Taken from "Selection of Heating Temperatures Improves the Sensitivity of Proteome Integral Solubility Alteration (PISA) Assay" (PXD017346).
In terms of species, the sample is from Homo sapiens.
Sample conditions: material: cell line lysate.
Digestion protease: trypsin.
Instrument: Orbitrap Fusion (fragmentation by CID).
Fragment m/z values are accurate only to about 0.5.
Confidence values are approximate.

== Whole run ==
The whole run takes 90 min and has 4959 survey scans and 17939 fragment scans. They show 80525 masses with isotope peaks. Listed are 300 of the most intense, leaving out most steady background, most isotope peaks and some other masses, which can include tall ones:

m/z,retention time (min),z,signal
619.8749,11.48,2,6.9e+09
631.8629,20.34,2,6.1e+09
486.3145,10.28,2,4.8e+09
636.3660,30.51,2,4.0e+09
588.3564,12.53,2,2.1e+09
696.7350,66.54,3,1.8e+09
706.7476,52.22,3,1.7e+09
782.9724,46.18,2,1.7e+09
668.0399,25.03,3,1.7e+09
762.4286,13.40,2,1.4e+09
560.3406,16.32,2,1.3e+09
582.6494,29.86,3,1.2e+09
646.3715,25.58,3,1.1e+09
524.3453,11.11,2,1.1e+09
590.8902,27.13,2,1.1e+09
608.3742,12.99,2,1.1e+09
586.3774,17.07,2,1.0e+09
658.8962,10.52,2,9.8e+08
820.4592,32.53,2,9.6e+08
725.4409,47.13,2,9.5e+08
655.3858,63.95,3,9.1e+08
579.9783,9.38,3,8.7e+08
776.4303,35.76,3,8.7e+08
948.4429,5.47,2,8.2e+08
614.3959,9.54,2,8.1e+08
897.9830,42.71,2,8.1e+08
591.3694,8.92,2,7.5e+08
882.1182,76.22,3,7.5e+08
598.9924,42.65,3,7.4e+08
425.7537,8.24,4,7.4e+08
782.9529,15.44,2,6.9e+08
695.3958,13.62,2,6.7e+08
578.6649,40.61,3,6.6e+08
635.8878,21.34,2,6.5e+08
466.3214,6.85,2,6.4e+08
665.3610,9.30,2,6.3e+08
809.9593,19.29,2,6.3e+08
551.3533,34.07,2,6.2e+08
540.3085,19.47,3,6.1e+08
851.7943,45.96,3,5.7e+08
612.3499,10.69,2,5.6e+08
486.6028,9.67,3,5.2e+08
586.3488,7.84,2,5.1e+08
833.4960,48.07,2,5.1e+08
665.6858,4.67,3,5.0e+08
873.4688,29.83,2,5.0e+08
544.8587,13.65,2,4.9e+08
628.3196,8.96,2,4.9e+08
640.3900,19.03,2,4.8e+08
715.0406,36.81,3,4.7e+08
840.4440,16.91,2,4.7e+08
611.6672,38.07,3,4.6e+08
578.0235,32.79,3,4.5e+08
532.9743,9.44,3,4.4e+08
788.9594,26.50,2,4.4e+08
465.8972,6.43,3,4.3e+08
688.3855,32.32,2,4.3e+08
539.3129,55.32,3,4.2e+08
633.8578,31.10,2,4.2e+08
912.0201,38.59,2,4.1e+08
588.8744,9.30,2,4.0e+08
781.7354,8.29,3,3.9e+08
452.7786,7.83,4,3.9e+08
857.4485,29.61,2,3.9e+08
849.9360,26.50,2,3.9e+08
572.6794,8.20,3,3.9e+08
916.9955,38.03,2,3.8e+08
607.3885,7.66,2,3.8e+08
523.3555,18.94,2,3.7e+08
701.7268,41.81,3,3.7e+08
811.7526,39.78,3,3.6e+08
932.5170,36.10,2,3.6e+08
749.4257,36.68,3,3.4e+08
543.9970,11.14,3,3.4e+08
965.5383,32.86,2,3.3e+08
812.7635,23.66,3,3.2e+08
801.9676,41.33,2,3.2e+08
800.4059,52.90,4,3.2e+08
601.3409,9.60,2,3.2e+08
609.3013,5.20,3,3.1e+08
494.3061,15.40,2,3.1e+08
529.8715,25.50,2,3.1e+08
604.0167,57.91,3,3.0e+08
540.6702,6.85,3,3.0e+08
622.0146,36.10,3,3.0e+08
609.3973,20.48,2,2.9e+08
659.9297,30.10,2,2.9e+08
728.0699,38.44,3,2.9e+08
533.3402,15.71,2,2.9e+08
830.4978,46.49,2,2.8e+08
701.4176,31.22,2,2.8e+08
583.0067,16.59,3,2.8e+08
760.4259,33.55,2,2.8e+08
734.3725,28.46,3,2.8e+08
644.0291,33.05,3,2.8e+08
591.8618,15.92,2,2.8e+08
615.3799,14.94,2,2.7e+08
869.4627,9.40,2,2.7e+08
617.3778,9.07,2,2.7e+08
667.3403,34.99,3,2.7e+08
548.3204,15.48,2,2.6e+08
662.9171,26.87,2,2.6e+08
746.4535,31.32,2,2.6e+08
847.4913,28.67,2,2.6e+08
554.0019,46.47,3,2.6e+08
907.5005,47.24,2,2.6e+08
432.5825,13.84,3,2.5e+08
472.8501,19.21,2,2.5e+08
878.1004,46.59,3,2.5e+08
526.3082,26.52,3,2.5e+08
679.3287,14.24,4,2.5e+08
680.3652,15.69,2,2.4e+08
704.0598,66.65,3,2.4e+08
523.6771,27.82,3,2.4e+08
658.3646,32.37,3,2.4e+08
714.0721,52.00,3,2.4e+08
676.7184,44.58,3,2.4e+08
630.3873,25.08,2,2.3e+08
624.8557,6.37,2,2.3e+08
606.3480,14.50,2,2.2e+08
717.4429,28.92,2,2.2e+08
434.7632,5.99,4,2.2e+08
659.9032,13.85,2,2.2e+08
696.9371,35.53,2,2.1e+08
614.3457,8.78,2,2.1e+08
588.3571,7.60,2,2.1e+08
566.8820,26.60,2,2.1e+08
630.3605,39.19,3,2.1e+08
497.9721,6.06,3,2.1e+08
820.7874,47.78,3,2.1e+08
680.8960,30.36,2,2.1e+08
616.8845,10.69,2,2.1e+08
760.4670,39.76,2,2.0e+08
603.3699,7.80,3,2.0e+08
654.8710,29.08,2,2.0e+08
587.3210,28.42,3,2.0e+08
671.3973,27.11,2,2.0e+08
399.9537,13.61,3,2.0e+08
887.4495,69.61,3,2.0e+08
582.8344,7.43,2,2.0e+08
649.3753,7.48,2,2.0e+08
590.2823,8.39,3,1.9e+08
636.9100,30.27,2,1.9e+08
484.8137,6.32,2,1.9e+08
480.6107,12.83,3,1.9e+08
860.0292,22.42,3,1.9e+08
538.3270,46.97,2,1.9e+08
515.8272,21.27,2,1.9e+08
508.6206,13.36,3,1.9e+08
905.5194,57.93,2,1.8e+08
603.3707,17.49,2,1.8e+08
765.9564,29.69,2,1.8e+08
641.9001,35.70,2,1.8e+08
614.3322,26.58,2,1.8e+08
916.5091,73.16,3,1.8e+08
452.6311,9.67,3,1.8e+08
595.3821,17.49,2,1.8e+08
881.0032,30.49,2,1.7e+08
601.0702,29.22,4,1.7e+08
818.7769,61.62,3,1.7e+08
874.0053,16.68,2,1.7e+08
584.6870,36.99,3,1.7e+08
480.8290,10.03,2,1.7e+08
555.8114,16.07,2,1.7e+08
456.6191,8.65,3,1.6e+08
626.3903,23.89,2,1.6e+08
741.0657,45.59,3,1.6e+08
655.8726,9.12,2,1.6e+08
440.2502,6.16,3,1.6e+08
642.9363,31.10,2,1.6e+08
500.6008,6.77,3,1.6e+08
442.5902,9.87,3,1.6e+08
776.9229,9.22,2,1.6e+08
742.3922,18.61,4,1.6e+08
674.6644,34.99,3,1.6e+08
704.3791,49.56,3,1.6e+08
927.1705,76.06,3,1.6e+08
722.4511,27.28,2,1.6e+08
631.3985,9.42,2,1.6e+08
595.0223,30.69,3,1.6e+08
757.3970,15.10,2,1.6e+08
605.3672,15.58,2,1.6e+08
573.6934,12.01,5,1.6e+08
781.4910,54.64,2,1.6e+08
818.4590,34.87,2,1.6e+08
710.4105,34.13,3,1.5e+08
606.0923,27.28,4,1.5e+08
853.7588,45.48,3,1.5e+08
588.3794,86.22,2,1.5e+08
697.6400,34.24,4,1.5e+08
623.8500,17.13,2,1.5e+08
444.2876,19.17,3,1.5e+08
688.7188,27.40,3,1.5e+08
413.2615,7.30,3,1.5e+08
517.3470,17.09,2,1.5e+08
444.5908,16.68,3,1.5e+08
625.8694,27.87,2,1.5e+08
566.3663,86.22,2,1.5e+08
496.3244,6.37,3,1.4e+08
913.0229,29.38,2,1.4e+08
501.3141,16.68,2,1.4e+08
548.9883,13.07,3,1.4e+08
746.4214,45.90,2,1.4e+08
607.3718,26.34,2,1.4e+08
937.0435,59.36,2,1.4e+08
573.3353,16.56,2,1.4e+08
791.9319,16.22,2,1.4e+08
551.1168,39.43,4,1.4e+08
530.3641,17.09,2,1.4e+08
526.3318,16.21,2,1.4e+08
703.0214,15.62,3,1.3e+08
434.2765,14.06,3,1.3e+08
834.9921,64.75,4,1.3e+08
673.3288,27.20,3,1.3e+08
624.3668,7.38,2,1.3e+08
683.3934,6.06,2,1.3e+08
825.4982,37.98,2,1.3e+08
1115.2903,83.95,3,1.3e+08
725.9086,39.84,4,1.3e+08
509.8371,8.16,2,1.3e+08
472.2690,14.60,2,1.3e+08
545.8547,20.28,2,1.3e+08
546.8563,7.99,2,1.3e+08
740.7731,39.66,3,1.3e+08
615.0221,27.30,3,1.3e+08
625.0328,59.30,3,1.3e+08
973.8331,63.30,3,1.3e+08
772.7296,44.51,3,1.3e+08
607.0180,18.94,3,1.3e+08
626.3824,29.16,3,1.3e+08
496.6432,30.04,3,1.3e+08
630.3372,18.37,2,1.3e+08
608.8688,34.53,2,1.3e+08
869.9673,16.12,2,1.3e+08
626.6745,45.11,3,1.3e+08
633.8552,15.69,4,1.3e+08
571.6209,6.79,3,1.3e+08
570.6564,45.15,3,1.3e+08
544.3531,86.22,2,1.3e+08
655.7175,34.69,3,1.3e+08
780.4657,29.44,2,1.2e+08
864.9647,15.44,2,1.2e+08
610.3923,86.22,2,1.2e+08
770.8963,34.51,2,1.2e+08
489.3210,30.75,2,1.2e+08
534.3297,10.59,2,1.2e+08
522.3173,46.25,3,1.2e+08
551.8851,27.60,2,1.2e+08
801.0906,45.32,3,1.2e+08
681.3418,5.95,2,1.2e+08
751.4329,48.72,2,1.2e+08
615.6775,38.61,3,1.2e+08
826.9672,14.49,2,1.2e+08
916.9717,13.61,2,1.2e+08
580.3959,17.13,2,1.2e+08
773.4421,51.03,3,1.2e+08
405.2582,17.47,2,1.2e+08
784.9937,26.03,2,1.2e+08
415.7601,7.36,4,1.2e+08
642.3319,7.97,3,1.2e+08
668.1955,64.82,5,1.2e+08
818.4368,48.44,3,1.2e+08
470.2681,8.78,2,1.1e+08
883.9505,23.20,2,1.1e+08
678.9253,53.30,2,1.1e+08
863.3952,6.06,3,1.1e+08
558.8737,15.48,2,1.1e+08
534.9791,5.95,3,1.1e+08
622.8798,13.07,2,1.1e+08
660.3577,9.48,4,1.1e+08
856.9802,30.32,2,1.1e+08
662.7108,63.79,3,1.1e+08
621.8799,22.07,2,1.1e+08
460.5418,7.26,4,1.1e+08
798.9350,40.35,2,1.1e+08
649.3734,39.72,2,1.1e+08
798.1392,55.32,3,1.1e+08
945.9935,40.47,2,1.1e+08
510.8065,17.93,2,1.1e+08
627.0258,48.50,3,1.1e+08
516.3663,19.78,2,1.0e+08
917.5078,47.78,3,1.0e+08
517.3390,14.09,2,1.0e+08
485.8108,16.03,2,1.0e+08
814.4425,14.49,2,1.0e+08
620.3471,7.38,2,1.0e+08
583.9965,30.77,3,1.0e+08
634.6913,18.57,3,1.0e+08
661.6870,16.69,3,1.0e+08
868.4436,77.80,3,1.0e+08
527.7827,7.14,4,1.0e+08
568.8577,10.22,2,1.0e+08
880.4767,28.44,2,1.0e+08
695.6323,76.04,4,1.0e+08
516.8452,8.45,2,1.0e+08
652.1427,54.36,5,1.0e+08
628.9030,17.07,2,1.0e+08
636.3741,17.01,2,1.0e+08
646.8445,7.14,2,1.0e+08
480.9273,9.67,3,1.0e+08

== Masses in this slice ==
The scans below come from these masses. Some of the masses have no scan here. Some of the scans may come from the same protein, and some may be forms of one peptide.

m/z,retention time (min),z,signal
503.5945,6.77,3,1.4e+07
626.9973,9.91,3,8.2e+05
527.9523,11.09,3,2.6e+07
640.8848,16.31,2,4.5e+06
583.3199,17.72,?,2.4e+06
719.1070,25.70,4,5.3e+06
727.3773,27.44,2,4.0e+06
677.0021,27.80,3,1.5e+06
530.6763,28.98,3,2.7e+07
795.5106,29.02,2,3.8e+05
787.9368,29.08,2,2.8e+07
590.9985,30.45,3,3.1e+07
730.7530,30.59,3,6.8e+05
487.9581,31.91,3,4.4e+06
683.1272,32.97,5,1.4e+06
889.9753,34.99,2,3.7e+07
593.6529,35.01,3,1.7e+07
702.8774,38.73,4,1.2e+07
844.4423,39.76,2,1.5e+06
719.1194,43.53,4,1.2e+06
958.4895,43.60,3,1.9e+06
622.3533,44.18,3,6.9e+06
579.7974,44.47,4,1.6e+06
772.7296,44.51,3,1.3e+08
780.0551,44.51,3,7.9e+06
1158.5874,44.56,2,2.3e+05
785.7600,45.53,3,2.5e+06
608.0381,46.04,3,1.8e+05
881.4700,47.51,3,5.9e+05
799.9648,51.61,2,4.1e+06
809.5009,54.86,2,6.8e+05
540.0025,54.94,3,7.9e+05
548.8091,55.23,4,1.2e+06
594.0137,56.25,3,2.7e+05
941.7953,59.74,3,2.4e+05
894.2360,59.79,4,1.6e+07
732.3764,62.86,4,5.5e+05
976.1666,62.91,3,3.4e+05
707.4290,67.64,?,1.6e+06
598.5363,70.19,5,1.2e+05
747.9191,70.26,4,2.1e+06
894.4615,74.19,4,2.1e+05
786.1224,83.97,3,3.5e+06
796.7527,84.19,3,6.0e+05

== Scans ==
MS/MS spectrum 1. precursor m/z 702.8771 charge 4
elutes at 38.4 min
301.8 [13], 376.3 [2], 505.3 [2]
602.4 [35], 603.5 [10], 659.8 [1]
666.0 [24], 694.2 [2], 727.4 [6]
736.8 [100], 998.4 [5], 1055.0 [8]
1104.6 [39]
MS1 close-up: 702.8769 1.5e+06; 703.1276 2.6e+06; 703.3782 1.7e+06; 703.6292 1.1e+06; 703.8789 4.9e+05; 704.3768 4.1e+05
Peptide call: unknown

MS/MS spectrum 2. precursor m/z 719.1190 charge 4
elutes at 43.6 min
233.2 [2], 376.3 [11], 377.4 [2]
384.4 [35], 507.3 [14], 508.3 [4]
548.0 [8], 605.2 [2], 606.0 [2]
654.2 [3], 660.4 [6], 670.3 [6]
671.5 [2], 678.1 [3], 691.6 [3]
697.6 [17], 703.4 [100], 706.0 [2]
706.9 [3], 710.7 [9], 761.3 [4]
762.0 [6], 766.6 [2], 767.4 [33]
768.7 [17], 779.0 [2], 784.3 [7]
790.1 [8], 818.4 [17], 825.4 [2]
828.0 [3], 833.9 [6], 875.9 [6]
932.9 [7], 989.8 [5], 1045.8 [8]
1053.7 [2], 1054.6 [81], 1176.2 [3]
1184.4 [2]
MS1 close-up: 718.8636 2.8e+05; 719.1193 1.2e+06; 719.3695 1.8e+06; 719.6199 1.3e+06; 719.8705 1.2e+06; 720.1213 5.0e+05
Peptide call: [+229.1629]-VSFFDLRDPSQIDNNEPYMK[+229.1629]
Conf.: 99%
Close rivals: -
Peak assignments:
- 376.3: y1
- 507.3: y2
- 670.3: y3
- 767.4: y4
- 384.4: y4++
- 784.3: y11++
- 825.4: b5
- 548.0: b7++
- 697.6: b10++
- 761.3: b11++
- 818.4: b12++
- 932.9: b14++
- 989.8: b15++
- 1045.8: b16-NH3++
- 377.4: y1 M+1
- 508.3: y2 M+1
- 671.5: y3 M+1

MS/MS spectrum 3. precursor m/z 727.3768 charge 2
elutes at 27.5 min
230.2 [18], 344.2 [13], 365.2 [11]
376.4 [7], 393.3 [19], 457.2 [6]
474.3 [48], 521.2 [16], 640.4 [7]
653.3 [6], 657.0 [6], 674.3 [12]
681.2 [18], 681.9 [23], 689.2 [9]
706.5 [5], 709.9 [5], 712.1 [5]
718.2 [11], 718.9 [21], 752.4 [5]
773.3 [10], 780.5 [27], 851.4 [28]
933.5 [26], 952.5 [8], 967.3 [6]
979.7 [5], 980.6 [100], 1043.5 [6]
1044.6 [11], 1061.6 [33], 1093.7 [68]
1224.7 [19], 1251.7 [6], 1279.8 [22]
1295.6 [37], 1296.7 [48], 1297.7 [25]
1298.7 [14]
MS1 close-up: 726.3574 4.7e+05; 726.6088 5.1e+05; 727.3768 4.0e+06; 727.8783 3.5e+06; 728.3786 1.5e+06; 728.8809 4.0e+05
Peptide call: [+229.1629]-YQC[+57.0215]VAELWR
Conf.: 99%
Close rivals: -
Peak assignments:
- 474.3: y3
- 674.3: y5
- 773.3: y6
- 933.5: y7
- 1061.6: y8
- 393.3: b1
- 521.2: b2
- 681.2: b3
- 780.5: b4
- 851.4: b5
- 980.6: b6
- 1093.7: b7
- 1279.8: b8
- 344.2: y2-NH3
- 457.2: y3-NH3
- 1043.5: y8-H2O
- 1044.6: y8-NH3
- 365.2: a1
- 653.3: a3
- 752.4: a4
- 952.5: a6
- 1251.7: a8
- 718.2: precursor-H2O++

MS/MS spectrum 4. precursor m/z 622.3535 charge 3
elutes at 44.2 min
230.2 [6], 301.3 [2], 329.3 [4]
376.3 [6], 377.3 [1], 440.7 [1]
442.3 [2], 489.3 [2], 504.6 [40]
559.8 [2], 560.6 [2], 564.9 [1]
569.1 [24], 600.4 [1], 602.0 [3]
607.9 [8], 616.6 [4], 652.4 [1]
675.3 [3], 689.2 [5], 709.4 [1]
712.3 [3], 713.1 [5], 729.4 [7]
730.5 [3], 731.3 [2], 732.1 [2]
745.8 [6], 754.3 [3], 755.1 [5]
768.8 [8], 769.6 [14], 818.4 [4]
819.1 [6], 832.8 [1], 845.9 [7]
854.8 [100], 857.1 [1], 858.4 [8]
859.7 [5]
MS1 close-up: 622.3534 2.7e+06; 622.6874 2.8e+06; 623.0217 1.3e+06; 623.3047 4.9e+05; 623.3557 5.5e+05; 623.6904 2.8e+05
Peptide call: unassigned

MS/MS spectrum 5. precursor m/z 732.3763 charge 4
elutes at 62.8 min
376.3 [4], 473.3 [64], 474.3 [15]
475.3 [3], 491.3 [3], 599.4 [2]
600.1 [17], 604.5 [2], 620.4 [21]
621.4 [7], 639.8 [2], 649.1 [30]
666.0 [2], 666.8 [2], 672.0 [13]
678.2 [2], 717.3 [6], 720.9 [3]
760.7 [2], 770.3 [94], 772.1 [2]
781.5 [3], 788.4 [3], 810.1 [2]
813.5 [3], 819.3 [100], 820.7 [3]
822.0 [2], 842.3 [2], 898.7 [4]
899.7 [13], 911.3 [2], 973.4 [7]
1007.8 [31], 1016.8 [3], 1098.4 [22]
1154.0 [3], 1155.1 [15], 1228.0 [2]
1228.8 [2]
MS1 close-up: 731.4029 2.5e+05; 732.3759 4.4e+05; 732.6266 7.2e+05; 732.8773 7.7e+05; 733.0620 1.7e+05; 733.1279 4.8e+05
Peptide call: [+229.1629]-EGPLVHVAC[+57.0215]C[+57.0215]C[+57.0215]GNIFSYLFPK[+229.1629]
Conf.: 90%
Close rivals: -
Peak assignments:
- 376.3: y1
- 473.3: y2
- 620.4: y3
- 842.3: b13++
- 1154.0: b18++
- 474.3: y2 M+1
- 621.4: y3 M+1

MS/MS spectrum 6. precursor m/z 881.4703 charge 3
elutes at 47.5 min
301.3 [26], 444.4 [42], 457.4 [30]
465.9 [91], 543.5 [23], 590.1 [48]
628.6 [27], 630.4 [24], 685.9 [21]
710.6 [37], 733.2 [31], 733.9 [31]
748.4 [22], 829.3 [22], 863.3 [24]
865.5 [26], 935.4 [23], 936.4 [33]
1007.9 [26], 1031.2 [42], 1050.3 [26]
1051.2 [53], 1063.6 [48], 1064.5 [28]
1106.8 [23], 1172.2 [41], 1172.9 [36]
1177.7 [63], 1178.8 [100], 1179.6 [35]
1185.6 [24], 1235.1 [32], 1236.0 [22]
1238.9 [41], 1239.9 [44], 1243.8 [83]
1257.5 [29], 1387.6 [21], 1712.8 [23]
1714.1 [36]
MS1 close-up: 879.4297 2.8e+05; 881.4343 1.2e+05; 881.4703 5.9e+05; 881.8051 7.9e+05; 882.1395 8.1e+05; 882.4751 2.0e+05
Peptide call: [+229.1629]-ALESSFAQNPLPLDEELDRLR
Conf.: 99%
Close rivals: -
Peak assignments:
- 444.4: y3
- 465.9: y7++
- 628.6: y10++
- 457.4: y11+++
- 733.2: y12++
- 301.3: b1
- 543.5: b3
- 630.4: b4
- 935.4: b7
- 1063.6: b8
- 1177.7: b9
- 1387.6: b11
- 1712.8: b14
- 1235.1: b20++
- 1064.5: b8 M+1

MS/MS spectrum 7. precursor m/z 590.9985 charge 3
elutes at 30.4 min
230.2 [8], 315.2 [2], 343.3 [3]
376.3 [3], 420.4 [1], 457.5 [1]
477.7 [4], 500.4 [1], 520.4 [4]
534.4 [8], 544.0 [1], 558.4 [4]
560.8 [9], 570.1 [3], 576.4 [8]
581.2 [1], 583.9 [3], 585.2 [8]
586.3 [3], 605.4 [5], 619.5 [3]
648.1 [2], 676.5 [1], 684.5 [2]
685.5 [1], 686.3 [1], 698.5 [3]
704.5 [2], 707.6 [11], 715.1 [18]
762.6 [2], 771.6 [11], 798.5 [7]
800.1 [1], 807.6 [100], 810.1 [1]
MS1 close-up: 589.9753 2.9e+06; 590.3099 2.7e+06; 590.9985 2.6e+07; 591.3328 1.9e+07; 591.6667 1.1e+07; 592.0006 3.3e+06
Peptide call: no reliable match

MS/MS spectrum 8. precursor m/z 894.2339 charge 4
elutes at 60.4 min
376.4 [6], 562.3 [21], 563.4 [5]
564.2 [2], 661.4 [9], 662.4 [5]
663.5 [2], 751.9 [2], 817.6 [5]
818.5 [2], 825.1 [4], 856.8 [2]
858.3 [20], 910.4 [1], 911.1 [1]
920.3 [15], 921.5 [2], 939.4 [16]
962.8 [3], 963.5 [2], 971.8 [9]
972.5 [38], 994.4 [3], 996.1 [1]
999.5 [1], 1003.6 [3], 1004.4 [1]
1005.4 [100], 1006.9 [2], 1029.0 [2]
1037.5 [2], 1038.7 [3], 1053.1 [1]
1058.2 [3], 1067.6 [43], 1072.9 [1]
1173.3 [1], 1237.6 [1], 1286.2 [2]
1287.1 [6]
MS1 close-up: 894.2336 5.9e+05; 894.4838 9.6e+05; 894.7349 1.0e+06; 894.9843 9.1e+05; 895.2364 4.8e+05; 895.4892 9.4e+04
Peptide call: [+229.1629]-C[+57.0215]FDVK[+229.1629]DVQMLQDAISK[+229.1629]MDPTDAK[+229.1629] as its M+2 isotope
Conf.: 65%
Close rivals: [+229.1629]-NASTFEDVTQVSSAYQK[+229.1629]TVPVEAVTSK[+229.1629] (10%); another sequence or form (25%)
Peak assignments, assuming the first:
- 376.4: y1
- 562.3: y3
- 939.4: y13++
- 1005.4: b13++
- 858.3: y6-NH3
- 563.4: y3 M+1

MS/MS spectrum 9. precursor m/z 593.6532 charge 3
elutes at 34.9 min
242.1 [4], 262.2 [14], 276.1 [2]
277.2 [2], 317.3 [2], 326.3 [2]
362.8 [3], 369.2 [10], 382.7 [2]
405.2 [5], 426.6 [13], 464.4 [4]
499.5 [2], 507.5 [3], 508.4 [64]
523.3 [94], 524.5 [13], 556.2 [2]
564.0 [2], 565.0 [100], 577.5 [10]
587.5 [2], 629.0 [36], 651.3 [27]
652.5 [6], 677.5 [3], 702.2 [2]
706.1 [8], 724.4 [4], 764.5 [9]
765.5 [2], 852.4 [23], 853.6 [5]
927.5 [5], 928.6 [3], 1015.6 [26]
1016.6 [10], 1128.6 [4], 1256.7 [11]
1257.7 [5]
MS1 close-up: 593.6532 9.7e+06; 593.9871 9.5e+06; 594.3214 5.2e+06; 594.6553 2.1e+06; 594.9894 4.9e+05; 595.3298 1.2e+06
Peptide call: [+229.1629]-FAEFQYLQPGPPR
Conf.: 99%
Close rivals: -
Peak assignments:
- 369.2: y3
- 523.3: y5
- 262.2: y5++
- 651.3: y6
- 326.3: y6++
- 764.5: y7
- 927.5: y8
- 464.4: y8++
- 577.5: b3
- 724.4: b4
- 362.8: b4++
- 852.4: b5
- 1015.6: b6
- 508.4: b6++
- 1128.6: b7
- 565.0: b7++
- 1256.7: b8
- 629.0: b8++
- 677.5: b9++
- 706.1: b10++
- 317.3: y6-H2O++
- 524.5: y5 M+1
- 652.5: y6 M+1
- 765.5: y7 M+1
- 928.6: y8 M+1
- 1016.6: b6 M+1
- 1257.7: b8 M+1

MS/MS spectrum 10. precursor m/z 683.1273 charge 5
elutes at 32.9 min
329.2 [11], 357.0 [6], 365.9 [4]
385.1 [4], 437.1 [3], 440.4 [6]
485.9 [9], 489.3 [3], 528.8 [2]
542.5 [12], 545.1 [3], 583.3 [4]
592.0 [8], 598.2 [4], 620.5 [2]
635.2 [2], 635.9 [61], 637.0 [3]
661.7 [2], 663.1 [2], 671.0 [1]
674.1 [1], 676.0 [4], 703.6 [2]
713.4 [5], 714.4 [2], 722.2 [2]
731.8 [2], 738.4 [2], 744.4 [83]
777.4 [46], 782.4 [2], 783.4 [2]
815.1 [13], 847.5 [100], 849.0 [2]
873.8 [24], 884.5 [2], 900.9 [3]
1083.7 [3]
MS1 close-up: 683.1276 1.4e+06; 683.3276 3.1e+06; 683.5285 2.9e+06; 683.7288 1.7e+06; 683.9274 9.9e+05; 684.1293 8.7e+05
Peptide call: [+229.1629]-VPGDDC[+57.0215]PLVWGQC[+57.0215]SHC[+57.0215]FHMHC[+57.0215]ILK[+229.1629]
Conf.: 90%
Close rivals: -
Peak assignments:
- 489.3: y2
- 815.1: y17+++
- 847.5: y18+++
- 329.2: b1
- 598.2: b4
- 713.4: b5
- 485.9: b7++
- 1083.7: b8
- 542.5: b8++
- 592.0: b9++
- 777.4: b12++
- 900.9: b14++
- 744.4: y4-H2O or y15+++
- 714.4: b5 M+1

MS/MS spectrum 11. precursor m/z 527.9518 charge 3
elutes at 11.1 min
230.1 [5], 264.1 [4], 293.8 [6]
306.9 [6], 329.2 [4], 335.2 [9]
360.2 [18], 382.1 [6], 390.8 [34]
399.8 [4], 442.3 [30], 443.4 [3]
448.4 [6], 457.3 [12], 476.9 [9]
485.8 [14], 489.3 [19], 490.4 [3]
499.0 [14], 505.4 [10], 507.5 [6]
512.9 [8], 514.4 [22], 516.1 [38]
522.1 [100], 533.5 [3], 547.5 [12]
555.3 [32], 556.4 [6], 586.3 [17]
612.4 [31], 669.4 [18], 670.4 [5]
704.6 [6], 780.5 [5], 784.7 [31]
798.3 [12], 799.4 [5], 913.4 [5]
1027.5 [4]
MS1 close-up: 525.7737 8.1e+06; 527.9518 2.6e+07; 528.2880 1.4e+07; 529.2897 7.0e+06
Peptide call: [+229.1629]-VLIGGDE[-18.0106]TPEGQR
Conf.: 50%
Close rivals: [+229.1629]-VLIGGDET[-18.0106]PEGQR (30%); [+229.1629]-VLIGGD[-18.0106]ETPEGQR (5%)
Peak assignments, assuming the first:
- 360.2: y3
- 489.3: y4
- 586.3: y5
- 293.8: y5++
- 798.3: y7
- 399.8: y7++
- 913.4: y8
- 457.3: y8++
- 485.8: y9++
- 1027.5: y10
- 514.4: y10++
- 329.2: b1
- 442.3: b2
- 555.3: b3
- 612.4: b4
- 669.4: b5
- 499.0: b8++
- 547.5: b9++
- 704.6: b12++
- 390.8: y7-H2O++
- 476.9: y9-H2O++
- 505.4: y10-H2O++
- 335.2: y6-H2O++ or b5++
- 522.1: precursor-H2O+++
- 443.4: b2 M+1
- 490.4: y4 M+1
- 556.4: b3 M+1
- 670.4: b5 M+1
- 799.4: y7 M+1

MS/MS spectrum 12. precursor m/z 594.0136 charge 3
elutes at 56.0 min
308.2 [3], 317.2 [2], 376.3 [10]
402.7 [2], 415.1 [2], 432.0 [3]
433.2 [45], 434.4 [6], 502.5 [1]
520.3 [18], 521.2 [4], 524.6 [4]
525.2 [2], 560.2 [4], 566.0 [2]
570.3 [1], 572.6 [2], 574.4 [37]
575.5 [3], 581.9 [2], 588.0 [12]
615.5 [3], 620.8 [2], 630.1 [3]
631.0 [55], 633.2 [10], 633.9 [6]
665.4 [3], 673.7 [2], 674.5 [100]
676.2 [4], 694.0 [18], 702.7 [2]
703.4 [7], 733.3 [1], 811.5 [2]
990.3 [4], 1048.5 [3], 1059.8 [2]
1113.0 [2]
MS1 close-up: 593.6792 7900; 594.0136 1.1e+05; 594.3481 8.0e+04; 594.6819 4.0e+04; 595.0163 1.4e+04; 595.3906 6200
Peptide call: [+229.1629]-VLQYAEDVLSGK[+229.1629]
Conf.: 99%
Close rivals: -
Peak assignments:
- 376.3: y1
- 433.2: y2
- 520.3: y3
- 633.2: y4
- 317.2: y4++
- 570.3: b3
- 1048.5: b7
- 574.4: b8++
- 631.0: b9++
- 674.5: b10++
- 615.5: y4-H2O
- 665.4: b10-H2O++
- 694.0: b11-H2O++
- 588.0: precursor-H2O+++
- 434.4: y2 M+1
- 521.2: y3 M+1

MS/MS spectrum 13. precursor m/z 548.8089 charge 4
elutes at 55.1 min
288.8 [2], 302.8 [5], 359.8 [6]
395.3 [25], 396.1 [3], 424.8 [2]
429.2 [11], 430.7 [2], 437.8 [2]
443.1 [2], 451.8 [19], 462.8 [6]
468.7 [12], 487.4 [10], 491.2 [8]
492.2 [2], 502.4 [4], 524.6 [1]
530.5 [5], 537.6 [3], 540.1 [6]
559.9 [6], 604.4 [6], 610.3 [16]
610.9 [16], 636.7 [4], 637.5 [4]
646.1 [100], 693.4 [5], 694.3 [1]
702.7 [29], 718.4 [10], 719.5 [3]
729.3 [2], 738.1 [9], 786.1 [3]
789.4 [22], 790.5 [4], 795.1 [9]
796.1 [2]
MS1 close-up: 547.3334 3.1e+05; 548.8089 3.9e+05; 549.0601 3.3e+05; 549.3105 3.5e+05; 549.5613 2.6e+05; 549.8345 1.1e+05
Peptide call: [+229.1629]-NFLNAIATDIIHLHSQR
Conf.: 99%
Close rivals: -
Peak assignments:
- 502.4: y8++
- 559.9: y9++
- 610.3: y10++
- 646.1: y11++
- 702.7: y12++
- 468.7: y12+++
- 738.1: y13++
- 795.1: y14++
- 491.2: b2
- 604.4: b3
- 718.4: b4
- 789.4: b5
- 395.3: b5++
- 451.8: b6++
- 487.4: b7++
- 693.4: y12-H2O++
- 492.2: b2 M+1
- 719.5: b4 M+1
- 790.5: b5 M+1

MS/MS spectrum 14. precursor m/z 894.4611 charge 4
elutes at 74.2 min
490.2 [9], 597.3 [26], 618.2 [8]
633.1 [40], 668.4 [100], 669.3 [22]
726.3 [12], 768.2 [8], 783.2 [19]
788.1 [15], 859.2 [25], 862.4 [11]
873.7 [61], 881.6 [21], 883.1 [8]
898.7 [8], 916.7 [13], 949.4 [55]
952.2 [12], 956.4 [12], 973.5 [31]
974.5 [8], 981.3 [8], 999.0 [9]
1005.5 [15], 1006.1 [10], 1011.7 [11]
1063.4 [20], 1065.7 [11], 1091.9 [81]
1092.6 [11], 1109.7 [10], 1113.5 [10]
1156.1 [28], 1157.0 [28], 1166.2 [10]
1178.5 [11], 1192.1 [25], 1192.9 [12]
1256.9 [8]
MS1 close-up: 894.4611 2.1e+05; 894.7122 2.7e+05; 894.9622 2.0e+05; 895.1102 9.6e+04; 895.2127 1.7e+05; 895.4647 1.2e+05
Peptide call: [+229.1629]-VEPIPWNQAEGDLTPDEVVALVGQGLQEGER
Conf.: 90%
Close rivals: -
Peak assignments:
- 490.2: y4
- 618.2: y5
- 916.7: y8
- 973.5: y9
- 1256.9: y12
- 898.7: y17++
- 949.4: y18++
- 1005.5: y19++
- 1063.4: y20++
- 1091.9: y21++
- 1156.1: y22++
- 668.4: b4
- 1065.7: b7
- 633.1: b9++
- 956.4: y9-NH3
- 669.3: b4 M+1
- 974.5: y9 M+1

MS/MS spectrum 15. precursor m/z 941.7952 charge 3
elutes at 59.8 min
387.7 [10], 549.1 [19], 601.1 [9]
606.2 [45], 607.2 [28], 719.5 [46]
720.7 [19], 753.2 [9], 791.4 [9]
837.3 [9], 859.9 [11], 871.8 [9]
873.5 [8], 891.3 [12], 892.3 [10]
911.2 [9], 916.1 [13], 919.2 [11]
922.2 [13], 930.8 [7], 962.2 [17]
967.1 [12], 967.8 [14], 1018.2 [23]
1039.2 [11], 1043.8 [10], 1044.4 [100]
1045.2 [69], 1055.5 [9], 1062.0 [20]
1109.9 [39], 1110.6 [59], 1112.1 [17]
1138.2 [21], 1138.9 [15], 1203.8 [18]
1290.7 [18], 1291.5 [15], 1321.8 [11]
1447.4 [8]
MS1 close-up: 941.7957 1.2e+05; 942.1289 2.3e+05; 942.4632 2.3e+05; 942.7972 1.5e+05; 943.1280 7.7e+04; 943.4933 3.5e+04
Peptide call: [+229.1629]-SISALC[+57.0215]EATGADVEEVATAIGMDQR
Conf.: 90%
Close rivals: -
Peak assignments:
- 549.1: y4
- 606.2: y5
- 719.5: y6
- 891.3: y8
- 1062.0: y20++
- 1290.7: b11
- 753.2: b13++
- 967.1: b17++
- 1109.9: b20++
- 1138.2: b21++
- 1203.8: b22++
- 720.7: y6 M+1
- 1291.5: b11 M+1

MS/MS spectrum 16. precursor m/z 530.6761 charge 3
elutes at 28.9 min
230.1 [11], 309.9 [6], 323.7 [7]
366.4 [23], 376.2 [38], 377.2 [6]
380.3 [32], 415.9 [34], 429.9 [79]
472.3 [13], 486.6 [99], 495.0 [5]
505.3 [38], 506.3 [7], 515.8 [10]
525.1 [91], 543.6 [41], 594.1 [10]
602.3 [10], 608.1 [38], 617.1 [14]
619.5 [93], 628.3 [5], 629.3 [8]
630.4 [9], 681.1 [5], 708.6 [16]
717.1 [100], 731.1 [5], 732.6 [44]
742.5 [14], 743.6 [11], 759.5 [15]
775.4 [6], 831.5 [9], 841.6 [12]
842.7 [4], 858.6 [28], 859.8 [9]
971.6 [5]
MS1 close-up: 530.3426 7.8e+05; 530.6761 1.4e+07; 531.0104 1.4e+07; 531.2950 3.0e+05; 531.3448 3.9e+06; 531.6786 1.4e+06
Peptide call: [+229.1629]-RFILVLNEK[+229.1629]
Conf.: 99%
Close rivals: -
Peak assignments:
- 376.2: y1
- 505.3: y2
- 619.5: y3
- 732.6: y4
- 831.5: y5
- 323.7: b3++
- 759.5: b4
- 380.3: b4++
- 858.6: b5
- 429.9: b5++
- 971.6: b6
- 486.6: b6++
- 543.6: b7++
- 608.1: b8++
- 602.3: y3-NH3
- 594.1: y8-H2O++
- 629.3: b3-NH3
- 742.5: b4-NH3
- 841.6: b5-NH3
- 525.1: precursor-H2O+++
- 377.2: y1 M+1
- 506.3: y2 M+1
- 842.7: b5-NH3 M+1

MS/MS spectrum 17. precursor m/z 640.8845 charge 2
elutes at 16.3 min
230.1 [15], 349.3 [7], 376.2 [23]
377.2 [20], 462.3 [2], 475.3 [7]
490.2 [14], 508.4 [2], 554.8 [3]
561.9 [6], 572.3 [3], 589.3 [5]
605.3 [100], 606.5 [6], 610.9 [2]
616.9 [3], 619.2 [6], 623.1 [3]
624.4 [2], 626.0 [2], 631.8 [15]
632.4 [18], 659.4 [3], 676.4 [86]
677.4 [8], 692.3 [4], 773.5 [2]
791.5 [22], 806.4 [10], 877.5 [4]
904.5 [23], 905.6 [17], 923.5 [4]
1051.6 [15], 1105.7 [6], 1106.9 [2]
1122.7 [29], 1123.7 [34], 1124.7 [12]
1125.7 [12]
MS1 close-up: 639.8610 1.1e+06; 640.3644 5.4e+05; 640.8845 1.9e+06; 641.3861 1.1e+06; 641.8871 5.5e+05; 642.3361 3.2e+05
Peptide call: [+229.1629]-FVSIDNK[+229.1629]
Conf.: 85%
Close rivals: another sequence or form (15%)
Peak assignments:
- 376.2: y1
- 490.2: y2
- 605.3: y3
- 904.5: y6
- 377.2: b1
- 676.4: b4
- 791.5: b5
- 659.4: b4-NH3
- 773.5: b5-H2O
- 349.3: a1
- 877.5: a6
- 631.8: precursor-H2O++
- 606.5: y3 M+1
- 677.4: b4 M+1
- 905.6: y6 M+1

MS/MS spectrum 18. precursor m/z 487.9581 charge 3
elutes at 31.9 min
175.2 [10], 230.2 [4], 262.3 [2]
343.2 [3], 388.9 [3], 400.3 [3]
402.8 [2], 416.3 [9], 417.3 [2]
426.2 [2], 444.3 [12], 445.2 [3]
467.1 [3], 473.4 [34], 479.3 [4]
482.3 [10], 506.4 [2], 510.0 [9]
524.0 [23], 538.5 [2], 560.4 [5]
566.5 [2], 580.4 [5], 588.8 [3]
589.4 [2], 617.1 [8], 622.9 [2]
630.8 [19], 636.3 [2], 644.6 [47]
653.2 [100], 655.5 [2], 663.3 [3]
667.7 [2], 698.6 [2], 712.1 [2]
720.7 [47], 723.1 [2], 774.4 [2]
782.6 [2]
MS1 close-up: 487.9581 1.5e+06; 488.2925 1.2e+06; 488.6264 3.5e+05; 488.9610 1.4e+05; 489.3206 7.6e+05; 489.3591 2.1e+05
Peptide call: [+229.1629]-LTPLQLEIQR with a sodium ion in place of a proton (+21.982 Da); the site is not settled
Conf.: 40%
Close rivals: another sequence or form (60%)
Peak assignments:
- 175.2: y1
- 416.3: y3
- 510.0: y8++
- 560.4: y9++
- 343.2: b1
- 444.3: b2
- 524.0: b7++
- 580.4: b8++
- 644.6: b9++
- 482.3: precursor-H2O+++
- 417.3: y3 M+1
- 445.2: b2 M+1

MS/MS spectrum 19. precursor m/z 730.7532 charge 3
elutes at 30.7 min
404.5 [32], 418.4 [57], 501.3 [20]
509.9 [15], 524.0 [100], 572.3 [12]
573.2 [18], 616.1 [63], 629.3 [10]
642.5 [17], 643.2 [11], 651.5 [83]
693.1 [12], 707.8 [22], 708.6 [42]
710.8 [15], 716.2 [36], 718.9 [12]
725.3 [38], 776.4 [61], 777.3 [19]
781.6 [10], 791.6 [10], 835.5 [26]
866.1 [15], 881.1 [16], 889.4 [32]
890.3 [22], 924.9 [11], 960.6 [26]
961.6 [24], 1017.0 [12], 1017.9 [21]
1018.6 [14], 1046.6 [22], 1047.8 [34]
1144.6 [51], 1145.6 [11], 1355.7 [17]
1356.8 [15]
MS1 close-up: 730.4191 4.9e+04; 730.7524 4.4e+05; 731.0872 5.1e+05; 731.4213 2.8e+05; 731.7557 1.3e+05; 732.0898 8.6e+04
Peptide call: [+229.1629]-K[+229.1629]FTPNPSAIFQASAPR
Conf.: 99%
Close rivals: -
Peak assignments:
- 501.3: y5
- 629.3: y6
- 776.4: y7
- 889.4: y8
- 960.6: y9
- 1144.6: y11
- 573.2: y11++
- 1355.7: y13
- 835.5: b3
- 418.4: b3++
- 1046.6: b5
- 524.0: b5++
- 572.3: b6++
- 616.1: b7++
- 651.5: b8++
- 707.8: b9++
- 781.6: b10++
- 881.1: b12++
- 924.9: b13++
- 642.5: b8-H2O++
- 1018.6: a5
- 777.3: y7 M+1
- 890.3: y8 M+1
- 1145.6: y11 M+1
- 1356.8: y13 M+1

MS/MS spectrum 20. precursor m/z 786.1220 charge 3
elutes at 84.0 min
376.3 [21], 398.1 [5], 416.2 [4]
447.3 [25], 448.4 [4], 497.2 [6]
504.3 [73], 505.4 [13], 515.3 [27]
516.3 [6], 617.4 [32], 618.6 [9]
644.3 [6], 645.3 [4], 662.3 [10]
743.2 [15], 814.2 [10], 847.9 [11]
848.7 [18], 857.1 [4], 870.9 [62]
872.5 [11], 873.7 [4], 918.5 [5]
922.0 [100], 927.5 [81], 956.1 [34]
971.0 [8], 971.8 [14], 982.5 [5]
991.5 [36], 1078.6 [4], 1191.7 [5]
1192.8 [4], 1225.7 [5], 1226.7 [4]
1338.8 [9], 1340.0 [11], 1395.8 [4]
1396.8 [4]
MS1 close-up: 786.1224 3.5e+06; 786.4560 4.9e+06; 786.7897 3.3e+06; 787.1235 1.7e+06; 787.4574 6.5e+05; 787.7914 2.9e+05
Peptide call: NSTIVFPLPIDMLQGIIGAK[+229.1629]
Conf.: 90%
Close rivals: -
Peak assignments:
- 376.3: y1
- 447.3: y2
- 504.3: y3
- 617.4: y4
- 743.2: y12++
- 847.9: y14++
- 922.0: y15++
- 971.0: y16++
- 1078.6: y18++
- 416.2: b4
- 515.3: b5
- 662.3: b6
- 872.5: b8
- 814.2: b15++
- 870.9: b16++
- 927.5: b17++
- 991.5: b19++
- 398.1: b4-H2O
- 497.2: b5-H2O
- 644.3: b6-H2O
- 448.4: y2 M+1
- 505.4: y3 M+1
- 516.3: b5 M+1
- 618.6: y4 M+1
- 873.7: b8 M+1

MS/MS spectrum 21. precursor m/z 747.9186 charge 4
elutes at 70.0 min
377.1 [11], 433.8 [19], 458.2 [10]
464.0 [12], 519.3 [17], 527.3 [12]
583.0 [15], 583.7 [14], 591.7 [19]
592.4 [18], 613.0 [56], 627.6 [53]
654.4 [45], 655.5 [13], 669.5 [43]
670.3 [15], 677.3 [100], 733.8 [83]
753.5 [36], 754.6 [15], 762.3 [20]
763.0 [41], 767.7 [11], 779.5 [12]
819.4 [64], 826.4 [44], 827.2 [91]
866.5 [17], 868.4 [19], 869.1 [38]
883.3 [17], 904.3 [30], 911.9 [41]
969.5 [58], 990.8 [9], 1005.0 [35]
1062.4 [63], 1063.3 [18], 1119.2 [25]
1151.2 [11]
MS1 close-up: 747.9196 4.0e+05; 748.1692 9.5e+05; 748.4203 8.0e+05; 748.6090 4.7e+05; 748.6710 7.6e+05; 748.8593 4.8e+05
Peptide call: [+229.1629]-DIPVVIDADGLWLVAQQPALIHGYR
Conf.: 99%
Close rivals: -
Peak assignments:
- 464.0: y8++
- 591.7: y10++
- 677.3: y12++
- 733.8: y13++
- 826.4: y14++
- 883.3: y15++
- 911.9: y16++
- 969.5: y17++
- 1062.4: y19++
- 779.5: y21+++
- 458.2: b2
- 654.4: b4
- 753.5: b5
- 866.5: b6
- 433.8: b6++
- 762.3: b12++
- 819.4: b13++
- 868.4: b14++
- 904.3: b15++
- 527.3: a3
- 377.1: y3-H2O or b5++
- 655.5: b4 M+1
- 754.6: b5 M+1

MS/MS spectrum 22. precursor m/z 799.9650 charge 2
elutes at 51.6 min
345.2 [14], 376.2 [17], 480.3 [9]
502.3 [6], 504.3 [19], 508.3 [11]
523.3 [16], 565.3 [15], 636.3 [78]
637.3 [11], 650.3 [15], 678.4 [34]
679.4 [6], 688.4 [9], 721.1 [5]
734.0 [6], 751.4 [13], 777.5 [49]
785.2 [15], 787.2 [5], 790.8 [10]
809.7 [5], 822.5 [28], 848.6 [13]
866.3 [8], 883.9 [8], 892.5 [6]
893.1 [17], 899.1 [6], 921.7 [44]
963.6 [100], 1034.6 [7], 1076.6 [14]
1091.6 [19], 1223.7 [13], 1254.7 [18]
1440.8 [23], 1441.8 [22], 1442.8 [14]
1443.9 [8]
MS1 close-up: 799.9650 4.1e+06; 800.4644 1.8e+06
Peptide call: [+229.1629]-DYGIVADLFK[+229.1629]
Conf.: 99%
Close rivals: -
Peak assignments:
- 376.2: y1
- 523.3: y2
- 636.3: y3
- 751.4: y4
- 822.5: y5
- 921.7: y6
- 1034.6: y7
- 1091.6: y8
- 1254.7: y9
- 345.2: b1
- 508.3: b2
- 565.3: b3
- 678.4: b4
- 777.5: b5
- 963.6: b7
- 1076.6: b8
- 1223.7: b9
- 480.3: a2
- 650.3: a4
- 790.8: precursor-H2O++
- 637.3: y3 M+1
- 679.4: b4 M+1

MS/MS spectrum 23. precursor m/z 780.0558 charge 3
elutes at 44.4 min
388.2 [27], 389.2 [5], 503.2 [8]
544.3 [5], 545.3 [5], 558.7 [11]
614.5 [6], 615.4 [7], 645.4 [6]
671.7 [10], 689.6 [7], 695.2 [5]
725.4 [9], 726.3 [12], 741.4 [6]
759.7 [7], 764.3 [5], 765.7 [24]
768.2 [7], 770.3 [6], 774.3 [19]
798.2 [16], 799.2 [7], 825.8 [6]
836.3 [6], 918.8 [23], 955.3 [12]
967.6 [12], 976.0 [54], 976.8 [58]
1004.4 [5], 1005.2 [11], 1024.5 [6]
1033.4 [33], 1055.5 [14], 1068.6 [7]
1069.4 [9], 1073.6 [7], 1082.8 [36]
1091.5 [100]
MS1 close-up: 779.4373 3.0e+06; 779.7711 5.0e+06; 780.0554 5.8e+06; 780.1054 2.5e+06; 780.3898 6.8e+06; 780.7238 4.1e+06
Peptide call: no confident match

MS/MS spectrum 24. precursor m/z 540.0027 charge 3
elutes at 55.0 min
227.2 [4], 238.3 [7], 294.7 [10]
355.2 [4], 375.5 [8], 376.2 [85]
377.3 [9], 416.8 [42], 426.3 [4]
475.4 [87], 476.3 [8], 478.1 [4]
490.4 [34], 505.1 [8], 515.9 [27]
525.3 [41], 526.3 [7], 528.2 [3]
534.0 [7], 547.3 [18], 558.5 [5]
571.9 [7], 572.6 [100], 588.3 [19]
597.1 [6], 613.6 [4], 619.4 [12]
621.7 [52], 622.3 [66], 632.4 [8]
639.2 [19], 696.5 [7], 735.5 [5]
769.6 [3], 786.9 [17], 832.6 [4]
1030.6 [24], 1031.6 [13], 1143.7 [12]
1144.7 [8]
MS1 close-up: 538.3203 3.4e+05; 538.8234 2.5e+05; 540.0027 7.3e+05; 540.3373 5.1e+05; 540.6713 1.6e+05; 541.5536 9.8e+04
Peptide call: ILQAVNFPFLVK[+229.1629]
Conf.: 99%
Close rivals: -
Peak assignments:
- 376.2: y1
- 475.4: y2
- 238.3: y2++
- 588.3: y3
- 294.7: y3++
- 735.5: y4
- 832.6: y5
- 416.8: y5++
- 490.4: y6++
- 547.3: y7++
- 597.1: y8++
- 632.4: y9++
- 696.5: y10++
- 227.2: b2
- 355.2: b3
- 426.3: b4
- 525.3: b5
- 639.2: b6
- 1030.6: b9
- 515.9: b9++
- 1143.7: b10
- 572.6: b10++
- 622.3: b11++
- 534.0: precursor-H2O+++
- 377.3: y1 M+1
- 476.3: y2 M+1
- 526.3: b5 M+1
- 1031.6: b9 M+1
- 1144.7: b10 M+1

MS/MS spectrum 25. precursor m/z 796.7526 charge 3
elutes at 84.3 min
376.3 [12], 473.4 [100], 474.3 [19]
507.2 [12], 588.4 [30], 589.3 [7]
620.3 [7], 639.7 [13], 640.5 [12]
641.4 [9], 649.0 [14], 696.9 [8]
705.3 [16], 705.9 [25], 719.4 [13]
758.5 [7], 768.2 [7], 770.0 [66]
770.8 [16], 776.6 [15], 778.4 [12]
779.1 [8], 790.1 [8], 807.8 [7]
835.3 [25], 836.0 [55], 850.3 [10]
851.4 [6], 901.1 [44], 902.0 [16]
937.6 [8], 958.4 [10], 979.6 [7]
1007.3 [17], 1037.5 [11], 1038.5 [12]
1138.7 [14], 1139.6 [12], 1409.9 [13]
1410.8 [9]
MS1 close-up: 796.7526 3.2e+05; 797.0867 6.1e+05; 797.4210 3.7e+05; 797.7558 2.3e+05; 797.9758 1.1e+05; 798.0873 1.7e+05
Peptide call: [+229.1629]-LFGLFEAMSAIEMMDPK[+229.1629]
Conf.: 99%
Close rivals: -
Peak assignments:
- 376.3: y1
- 473.4: y2
- 588.4: y3
- 719.4: y4
- 850.3: y5
- 1138.7: b8
- 649.0: b10++
- 1409.9: b11
- 705.9: b11++
- 770.0: b12++
- 835.3: b13++
- 901.1: b14++
- 958.4: b15++
- 1007.3: b16++
- 474.3: y2 M+1
- 589.3: y3 M+1
- 851.4: y5 M+1
- 1139.6: b8 M+1
- 1410.8: b11 M+1

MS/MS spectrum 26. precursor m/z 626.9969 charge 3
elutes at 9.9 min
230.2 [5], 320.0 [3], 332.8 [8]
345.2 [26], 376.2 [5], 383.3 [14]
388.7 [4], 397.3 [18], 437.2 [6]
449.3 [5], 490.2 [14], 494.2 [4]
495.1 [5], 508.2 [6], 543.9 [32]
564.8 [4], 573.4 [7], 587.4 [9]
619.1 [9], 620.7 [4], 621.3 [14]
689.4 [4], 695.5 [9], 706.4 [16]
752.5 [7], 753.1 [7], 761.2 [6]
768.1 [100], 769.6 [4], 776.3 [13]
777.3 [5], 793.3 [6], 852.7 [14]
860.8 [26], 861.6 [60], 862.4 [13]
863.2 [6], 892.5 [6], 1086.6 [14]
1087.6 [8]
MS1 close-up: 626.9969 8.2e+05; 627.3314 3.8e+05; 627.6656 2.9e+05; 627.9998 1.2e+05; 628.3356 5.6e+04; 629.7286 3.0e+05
Peptide call: [+229.1629]-DYREPPWSENK[+229.1629]
Conf.: 99%
Close rivals: -
Peak assignments:
- 376.2: y1
- 706.4: y4
- 892.5: y5
- 1086.6: y7
- 543.9: y7++
- 768.1: y10++
- 345.2: b1
- 508.2: b2
- 332.8: b3++
- 397.3: b4++
- 494.2: b6++
- 587.4: b7++
- 695.5: b9++
- 752.5: b10++
- 689.4: y4-NH3
- 776.3: b4-NH3
- 490.2: y2 or b2-H2O
- 621.3: precursor-H2O+++
- 777.3: b4-NH3 M+1
- 1087.6: y7 M+1

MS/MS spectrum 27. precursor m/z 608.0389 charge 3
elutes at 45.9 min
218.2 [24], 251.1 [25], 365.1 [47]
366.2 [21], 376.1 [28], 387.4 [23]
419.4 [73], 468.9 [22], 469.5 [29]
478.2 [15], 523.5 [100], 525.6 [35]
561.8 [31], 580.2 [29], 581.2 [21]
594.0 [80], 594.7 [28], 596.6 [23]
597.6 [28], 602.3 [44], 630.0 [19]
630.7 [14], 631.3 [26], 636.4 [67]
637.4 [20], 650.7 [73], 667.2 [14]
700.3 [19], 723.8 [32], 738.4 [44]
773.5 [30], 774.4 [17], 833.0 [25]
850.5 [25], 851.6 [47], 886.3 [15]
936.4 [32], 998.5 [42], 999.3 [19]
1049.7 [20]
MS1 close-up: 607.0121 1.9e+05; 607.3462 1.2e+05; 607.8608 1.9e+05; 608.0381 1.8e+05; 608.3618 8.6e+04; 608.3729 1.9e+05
Peptide call: [+229.1629]-EIVEHVIHLFK[+229.1629]
Conf.: 99%
Close rivals: -
Peak assignments:
- 376.1: y1
- 523.5: y2
- 636.4: y3
- 773.5: y4
- 387.4: y4++
- 886.3: y5
- 561.8: y7++
- 700.3: b4
- 419.4: b5++
- 936.4: b6
- 468.9: b6++
- 1049.7: b7
- 525.6: b7++
- 594.0: b8++
- 650.7: b9++
- 723.8: b10++
- 602.3: precursor-H2O+++
- 637.4: y3 M+1
- 774.4: y4 M+1

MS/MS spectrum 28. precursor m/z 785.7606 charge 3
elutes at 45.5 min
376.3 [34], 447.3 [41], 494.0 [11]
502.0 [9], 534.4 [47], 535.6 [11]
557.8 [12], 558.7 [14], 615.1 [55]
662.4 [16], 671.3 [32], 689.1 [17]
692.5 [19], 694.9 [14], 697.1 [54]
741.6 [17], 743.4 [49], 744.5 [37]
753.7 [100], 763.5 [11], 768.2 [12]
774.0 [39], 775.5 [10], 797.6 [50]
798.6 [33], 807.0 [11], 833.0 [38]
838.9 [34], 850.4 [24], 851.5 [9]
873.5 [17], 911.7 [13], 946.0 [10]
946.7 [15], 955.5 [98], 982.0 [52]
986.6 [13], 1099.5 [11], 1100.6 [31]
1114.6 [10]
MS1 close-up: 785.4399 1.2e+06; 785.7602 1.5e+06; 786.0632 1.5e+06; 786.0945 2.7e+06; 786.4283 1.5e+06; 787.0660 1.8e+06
Peptide call: [+229.1629]-MEAQALLQDYISTQSAK[+229.1629]
Conf.: 99%
Close rivals: -
Peak assignments:
- 376.3: y1
- 447.3: y2
- 534.4: y3
- 662.4: y4
- 763.5: y5
- 850.4: y6
- 873.5: b6
- 986.6: b7
- 494.0: b7++
- 1114.6: b8
- 557.8: b8++
- 615.1: b9++
- 697.1: b10++
- 753.7: b11++
- 911.7: b14++
- 955.5: b15++
- 671.3: b4-H2O
- 743.4: b5-NH3
- 946.0: b15-H2O++
- 535.6: y3 M+1
- 851.5: y6 M+1

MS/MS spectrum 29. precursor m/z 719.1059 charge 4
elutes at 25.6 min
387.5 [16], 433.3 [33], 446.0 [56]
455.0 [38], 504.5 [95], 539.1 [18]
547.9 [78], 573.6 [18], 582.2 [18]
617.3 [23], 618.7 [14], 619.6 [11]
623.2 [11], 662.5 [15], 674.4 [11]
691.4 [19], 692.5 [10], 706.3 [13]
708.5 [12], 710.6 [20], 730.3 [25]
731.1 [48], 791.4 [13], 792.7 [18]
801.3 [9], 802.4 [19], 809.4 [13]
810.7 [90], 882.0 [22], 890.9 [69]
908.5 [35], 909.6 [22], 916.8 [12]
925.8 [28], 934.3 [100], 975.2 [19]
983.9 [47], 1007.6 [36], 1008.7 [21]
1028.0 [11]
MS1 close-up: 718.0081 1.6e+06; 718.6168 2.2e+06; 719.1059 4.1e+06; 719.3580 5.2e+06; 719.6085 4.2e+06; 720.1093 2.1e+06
Peptide call: [+229.1629]-EFTTTVVSC[+57.0215]C[+57.0215]PAELQTEGSNGK[+229.1629]
Conf.: 90%
Close rivals: -
Peak assignments:
- 433.3: y2
- 691.4: y5
- 730.3: y12++
- 810.7: y13++
- 890.9: y14++
- 934.3: y15++
- 983.9: y16++
- 708.5: b4
- 809.4: b5
- 908.5: b6
- 1007.6: b7
- 617.3: y4-NH3
- 674.4: y5-NH3
- 802.4: y6-H2O
- 791.4: b5-H2O
- 692.5: y5 M+1
- 909.6: b6 M+1
- 1008.7: b7 M+1

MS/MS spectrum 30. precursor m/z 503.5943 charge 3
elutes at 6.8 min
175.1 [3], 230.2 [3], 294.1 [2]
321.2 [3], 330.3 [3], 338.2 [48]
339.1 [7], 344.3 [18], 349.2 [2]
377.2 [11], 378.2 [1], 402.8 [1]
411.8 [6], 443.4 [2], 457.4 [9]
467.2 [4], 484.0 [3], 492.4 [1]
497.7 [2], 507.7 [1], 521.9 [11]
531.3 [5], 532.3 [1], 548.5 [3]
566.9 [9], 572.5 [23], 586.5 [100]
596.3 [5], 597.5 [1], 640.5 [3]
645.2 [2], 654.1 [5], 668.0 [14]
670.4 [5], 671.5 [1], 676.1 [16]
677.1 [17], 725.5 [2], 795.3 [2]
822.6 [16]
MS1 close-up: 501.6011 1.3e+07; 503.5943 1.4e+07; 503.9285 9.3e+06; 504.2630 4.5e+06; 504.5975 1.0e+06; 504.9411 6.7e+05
Peptide call: [+229.1629]-FPGRPEEEYR
Conf.: 99%
Close rivals: -
Peak assignments:
- 175.1: y1
- 338.2: y2
- 467.2: y3
- 596.3: y4
- 411.8: y6++
- 566.9: y9++
- 377.2: b1
- 531.3: b3
- 344.3: b4++
- 457.4: b6++
- 521.9: b7++
- 586.5: b8++
- 668.0: b9++
- 321.2: y2-NH3
- 670.4: b4-NH3
- 349.2: a1
- 497.7: precursor-H2O+++
- 378.2: b1 M+1
- 532.3: b3 M+1
- 671.5: b4-NH3 M+1

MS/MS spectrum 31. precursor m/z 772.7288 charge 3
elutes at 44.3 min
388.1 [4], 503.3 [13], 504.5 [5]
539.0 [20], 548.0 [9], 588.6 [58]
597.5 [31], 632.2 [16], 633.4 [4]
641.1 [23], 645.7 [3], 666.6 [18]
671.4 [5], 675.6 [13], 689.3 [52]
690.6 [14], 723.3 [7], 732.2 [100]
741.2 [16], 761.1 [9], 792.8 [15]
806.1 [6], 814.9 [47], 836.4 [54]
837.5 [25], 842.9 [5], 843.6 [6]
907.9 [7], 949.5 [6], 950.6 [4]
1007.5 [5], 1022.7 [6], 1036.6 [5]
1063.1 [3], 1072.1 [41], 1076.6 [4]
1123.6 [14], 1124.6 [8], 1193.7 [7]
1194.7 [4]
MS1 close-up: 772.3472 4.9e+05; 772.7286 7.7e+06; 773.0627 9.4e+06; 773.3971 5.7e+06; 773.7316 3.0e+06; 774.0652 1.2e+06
Peptide call: [+229.1629]-TVNTFSQSVSSLFGEDNVR
Conf.: 99%
Close rivals: -
Peak assignments:
- 388.1: y3
- 503.3: y4
- 632.2: y5
- 689.3: y6
- 836.4: y7
- 949.5: y8
- 1036.6: y9
- 1123.6: y10
- 1007.5: b7
- 548.0: b8++
- 1193.7: b9
- 597.5: b9++
- 641.1: b10++
- 741.2: b12++
- 814.9: b13++
- 842.9: b14++
- 671.4: y6-H2O
- 1076.6: b8-H2O
- 588.6: b9-H2O++
- 675.6: b11-H2O++
- 732.2: b12-H2O++
- 837.5: y7 M+1
- 950.6: y8 M+1
- 1124.6: y10 M+1
- 1194.7: b9 M+1

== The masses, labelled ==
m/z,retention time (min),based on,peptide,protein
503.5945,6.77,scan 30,[+229.1629]-FPGRPEEEYR,ABCF3
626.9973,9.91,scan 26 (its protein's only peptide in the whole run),[+229.1629]-DYREPPWSENK[+229.1629],ANO1 (rests on one peptide)
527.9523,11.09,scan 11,[+229.1629]-VLIGGDE[-18.0106]TPEGQR (site uncertain),UGDH
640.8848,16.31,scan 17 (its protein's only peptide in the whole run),[+229.1629]-FVSIDNK[+229.1629],RNLS (rests on one peptide)
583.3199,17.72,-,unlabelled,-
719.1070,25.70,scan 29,[+229.1629]-EFTTTVVSC[+57.0215]C[+57.0215]PAELQTEGSNGK[+229.1629],AARSD1
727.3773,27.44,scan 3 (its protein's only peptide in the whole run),[+229.1629]-YQC[+57.0215]VAELWR,IGSF3 (rests on one peptide)
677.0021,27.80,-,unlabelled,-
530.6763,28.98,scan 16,[+229.1629]-RFILVLNEK[+229.1629],XRCC4
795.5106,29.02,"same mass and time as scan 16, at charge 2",[+229.1629]-RFILVLNEK[+229.1629],XRCC4
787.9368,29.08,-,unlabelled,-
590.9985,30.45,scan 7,unlabelled,-
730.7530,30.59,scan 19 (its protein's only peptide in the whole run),[+229.1629]-K[+229.1629]FTPNPSAIFQASAPR,MAP6D1 (rests on one peptide)
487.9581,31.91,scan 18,"[+229.1629]-LTPLQLEIQR plus a sodium ion in place of a proton (+21.982 Da), site not determined (only a guess)","CCAR2, if the peptide is right"
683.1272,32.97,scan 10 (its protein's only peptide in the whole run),[+229.1629]-VPGDDC[+57.0215]PLVWGQC[+57.0215]SHC[+57.0215]FHMHC[+57.0215]ILK[+229.1629],ANAPC11 (rests on one peptide)
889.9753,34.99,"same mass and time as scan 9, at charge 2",[+229.1629]-FAEFQYLQPGPPR,CCAR2
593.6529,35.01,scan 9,[+229.1629]-FAEFQYLQPGPPR,CCAR2
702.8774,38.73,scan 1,unlabelled,-
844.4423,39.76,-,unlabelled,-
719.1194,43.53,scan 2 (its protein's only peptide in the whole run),[+229.1629]-VSFFDLRDPSQIDNNEPYMK[+229.1629],EIF3I (rests on one peptide)
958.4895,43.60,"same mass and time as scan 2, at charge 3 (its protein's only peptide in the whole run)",[+229.1629]-VSFFDLRDPSQIDNNEPYMK[+229.1629],EIF3I (rests on one peptide)
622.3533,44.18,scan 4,unlabelled,-
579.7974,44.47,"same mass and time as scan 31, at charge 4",[+229.1629]-TVNTFSQSVSSLFGEDNVR,BRI3BP
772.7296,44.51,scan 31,[+229.1629]-TVNTFSQSVSSLFGEDNVR,BRI3BP
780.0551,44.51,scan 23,unlabelled,-
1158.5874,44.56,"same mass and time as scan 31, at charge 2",[+229.1629]-TVNTFSQSVSSLFGEDNVR,BRI3BP
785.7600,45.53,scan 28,[+229.1629]-MEAQALLQDYISTQSAK[+229.1629],AARSD1
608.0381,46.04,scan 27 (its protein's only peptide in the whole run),[+229.1629]-EIVEHVIHLFK[+229.1629],HYKK (rests on one peptide)
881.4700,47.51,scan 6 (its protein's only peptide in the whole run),[+229.1629]-ALESSFAQNPLPLDEELDRLR,ZHX3 (rests on one peptide)
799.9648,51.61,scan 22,[+229.1629]-DYGIVADLFK[+229.1629],ETFA
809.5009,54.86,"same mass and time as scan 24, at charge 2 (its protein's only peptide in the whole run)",ILQAVNFPFLVK[+229.1629],PRKACA (rests on one peptide)
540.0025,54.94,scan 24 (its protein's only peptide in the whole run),ILQAVNFPFLVK[+229.1629],PRKACA (rests on one peptide)
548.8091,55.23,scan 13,[+229.1629]-NFLNAIATDIIHLHSQR,ABCF3
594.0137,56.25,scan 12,[+229.1629]-VLQYAEDVLSGK[+229.1629],EIF3F
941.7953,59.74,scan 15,[+229.1629]-SISALC[+57.0215]EATGADVEEVATAIGMDQR,UGDH
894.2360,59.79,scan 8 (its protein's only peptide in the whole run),[+229.1629]-C[+57.0215]FDVK[+229.1629]DVQMLQDAISK[+229.1629]MDPTDAK[+229.1629] as its M+2 isotope (uncertain),"CDC37, if the peptide is right (rests on one peptide)"
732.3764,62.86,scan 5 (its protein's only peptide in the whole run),[+229.1629]-EGPLVHVAC[+57.0215]C[+57.0215]C[+57.0215]GNIFSYLFPK[+229.1629],CLCN3 (or a close relative) (rests on one peptide)
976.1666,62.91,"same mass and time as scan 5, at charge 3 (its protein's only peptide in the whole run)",[+229.1629]-EGPLVHVAC[+57.0215]C[+57.0215]C[+57.0215]GNIFSYLFPK[+229.1629],CLCN3 (or a close relative) (rests on one peptide)
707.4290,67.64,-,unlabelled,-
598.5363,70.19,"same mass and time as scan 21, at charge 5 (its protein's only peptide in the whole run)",[+229.1629]-DIPVVIDADGLWLVAQQPALIHGYR,NAXD (rests on one peptide)
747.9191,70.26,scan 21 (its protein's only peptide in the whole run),[+229.1629]-DIPVVIDADGLWLVAQQPALIHGYR,NAXD (rests on one peptide)
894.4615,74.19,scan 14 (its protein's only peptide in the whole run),[+229.1629]-VEPIPWNQAEGDLTPDEVVALVGQGLQEGER,ADA (rests on one peptide)
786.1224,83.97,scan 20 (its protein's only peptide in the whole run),NSTIVFPLPIDMLQGIIGAK[+229.1629],STOM (rests on one peptide)
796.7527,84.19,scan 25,[+229.1629]-LFGLFEAMSAIEMMDPK[+229.1629],NAA35

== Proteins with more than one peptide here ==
- Scans 11 and 15: 2 peptides of UDP-glucose 6-dehydrogenase (UGDH, O60701). These scans cover residues 178-190 and 236-260 of its 494 residues.
- Scans 13 and 30: 2 peptides of ATP-binding cassette sub-family F member 3 (ABCF3, Q9NUQ8). These scans cover residues 385-401 and 582-591 of its 709 residues.
- Scans 28 and 29: 2 peptides of Alanyl-tRNA editing protein Aarsd1 (AARSD1, Q9BTE6). These scans cover residues 13-34 and 395-411 of its 412 residues.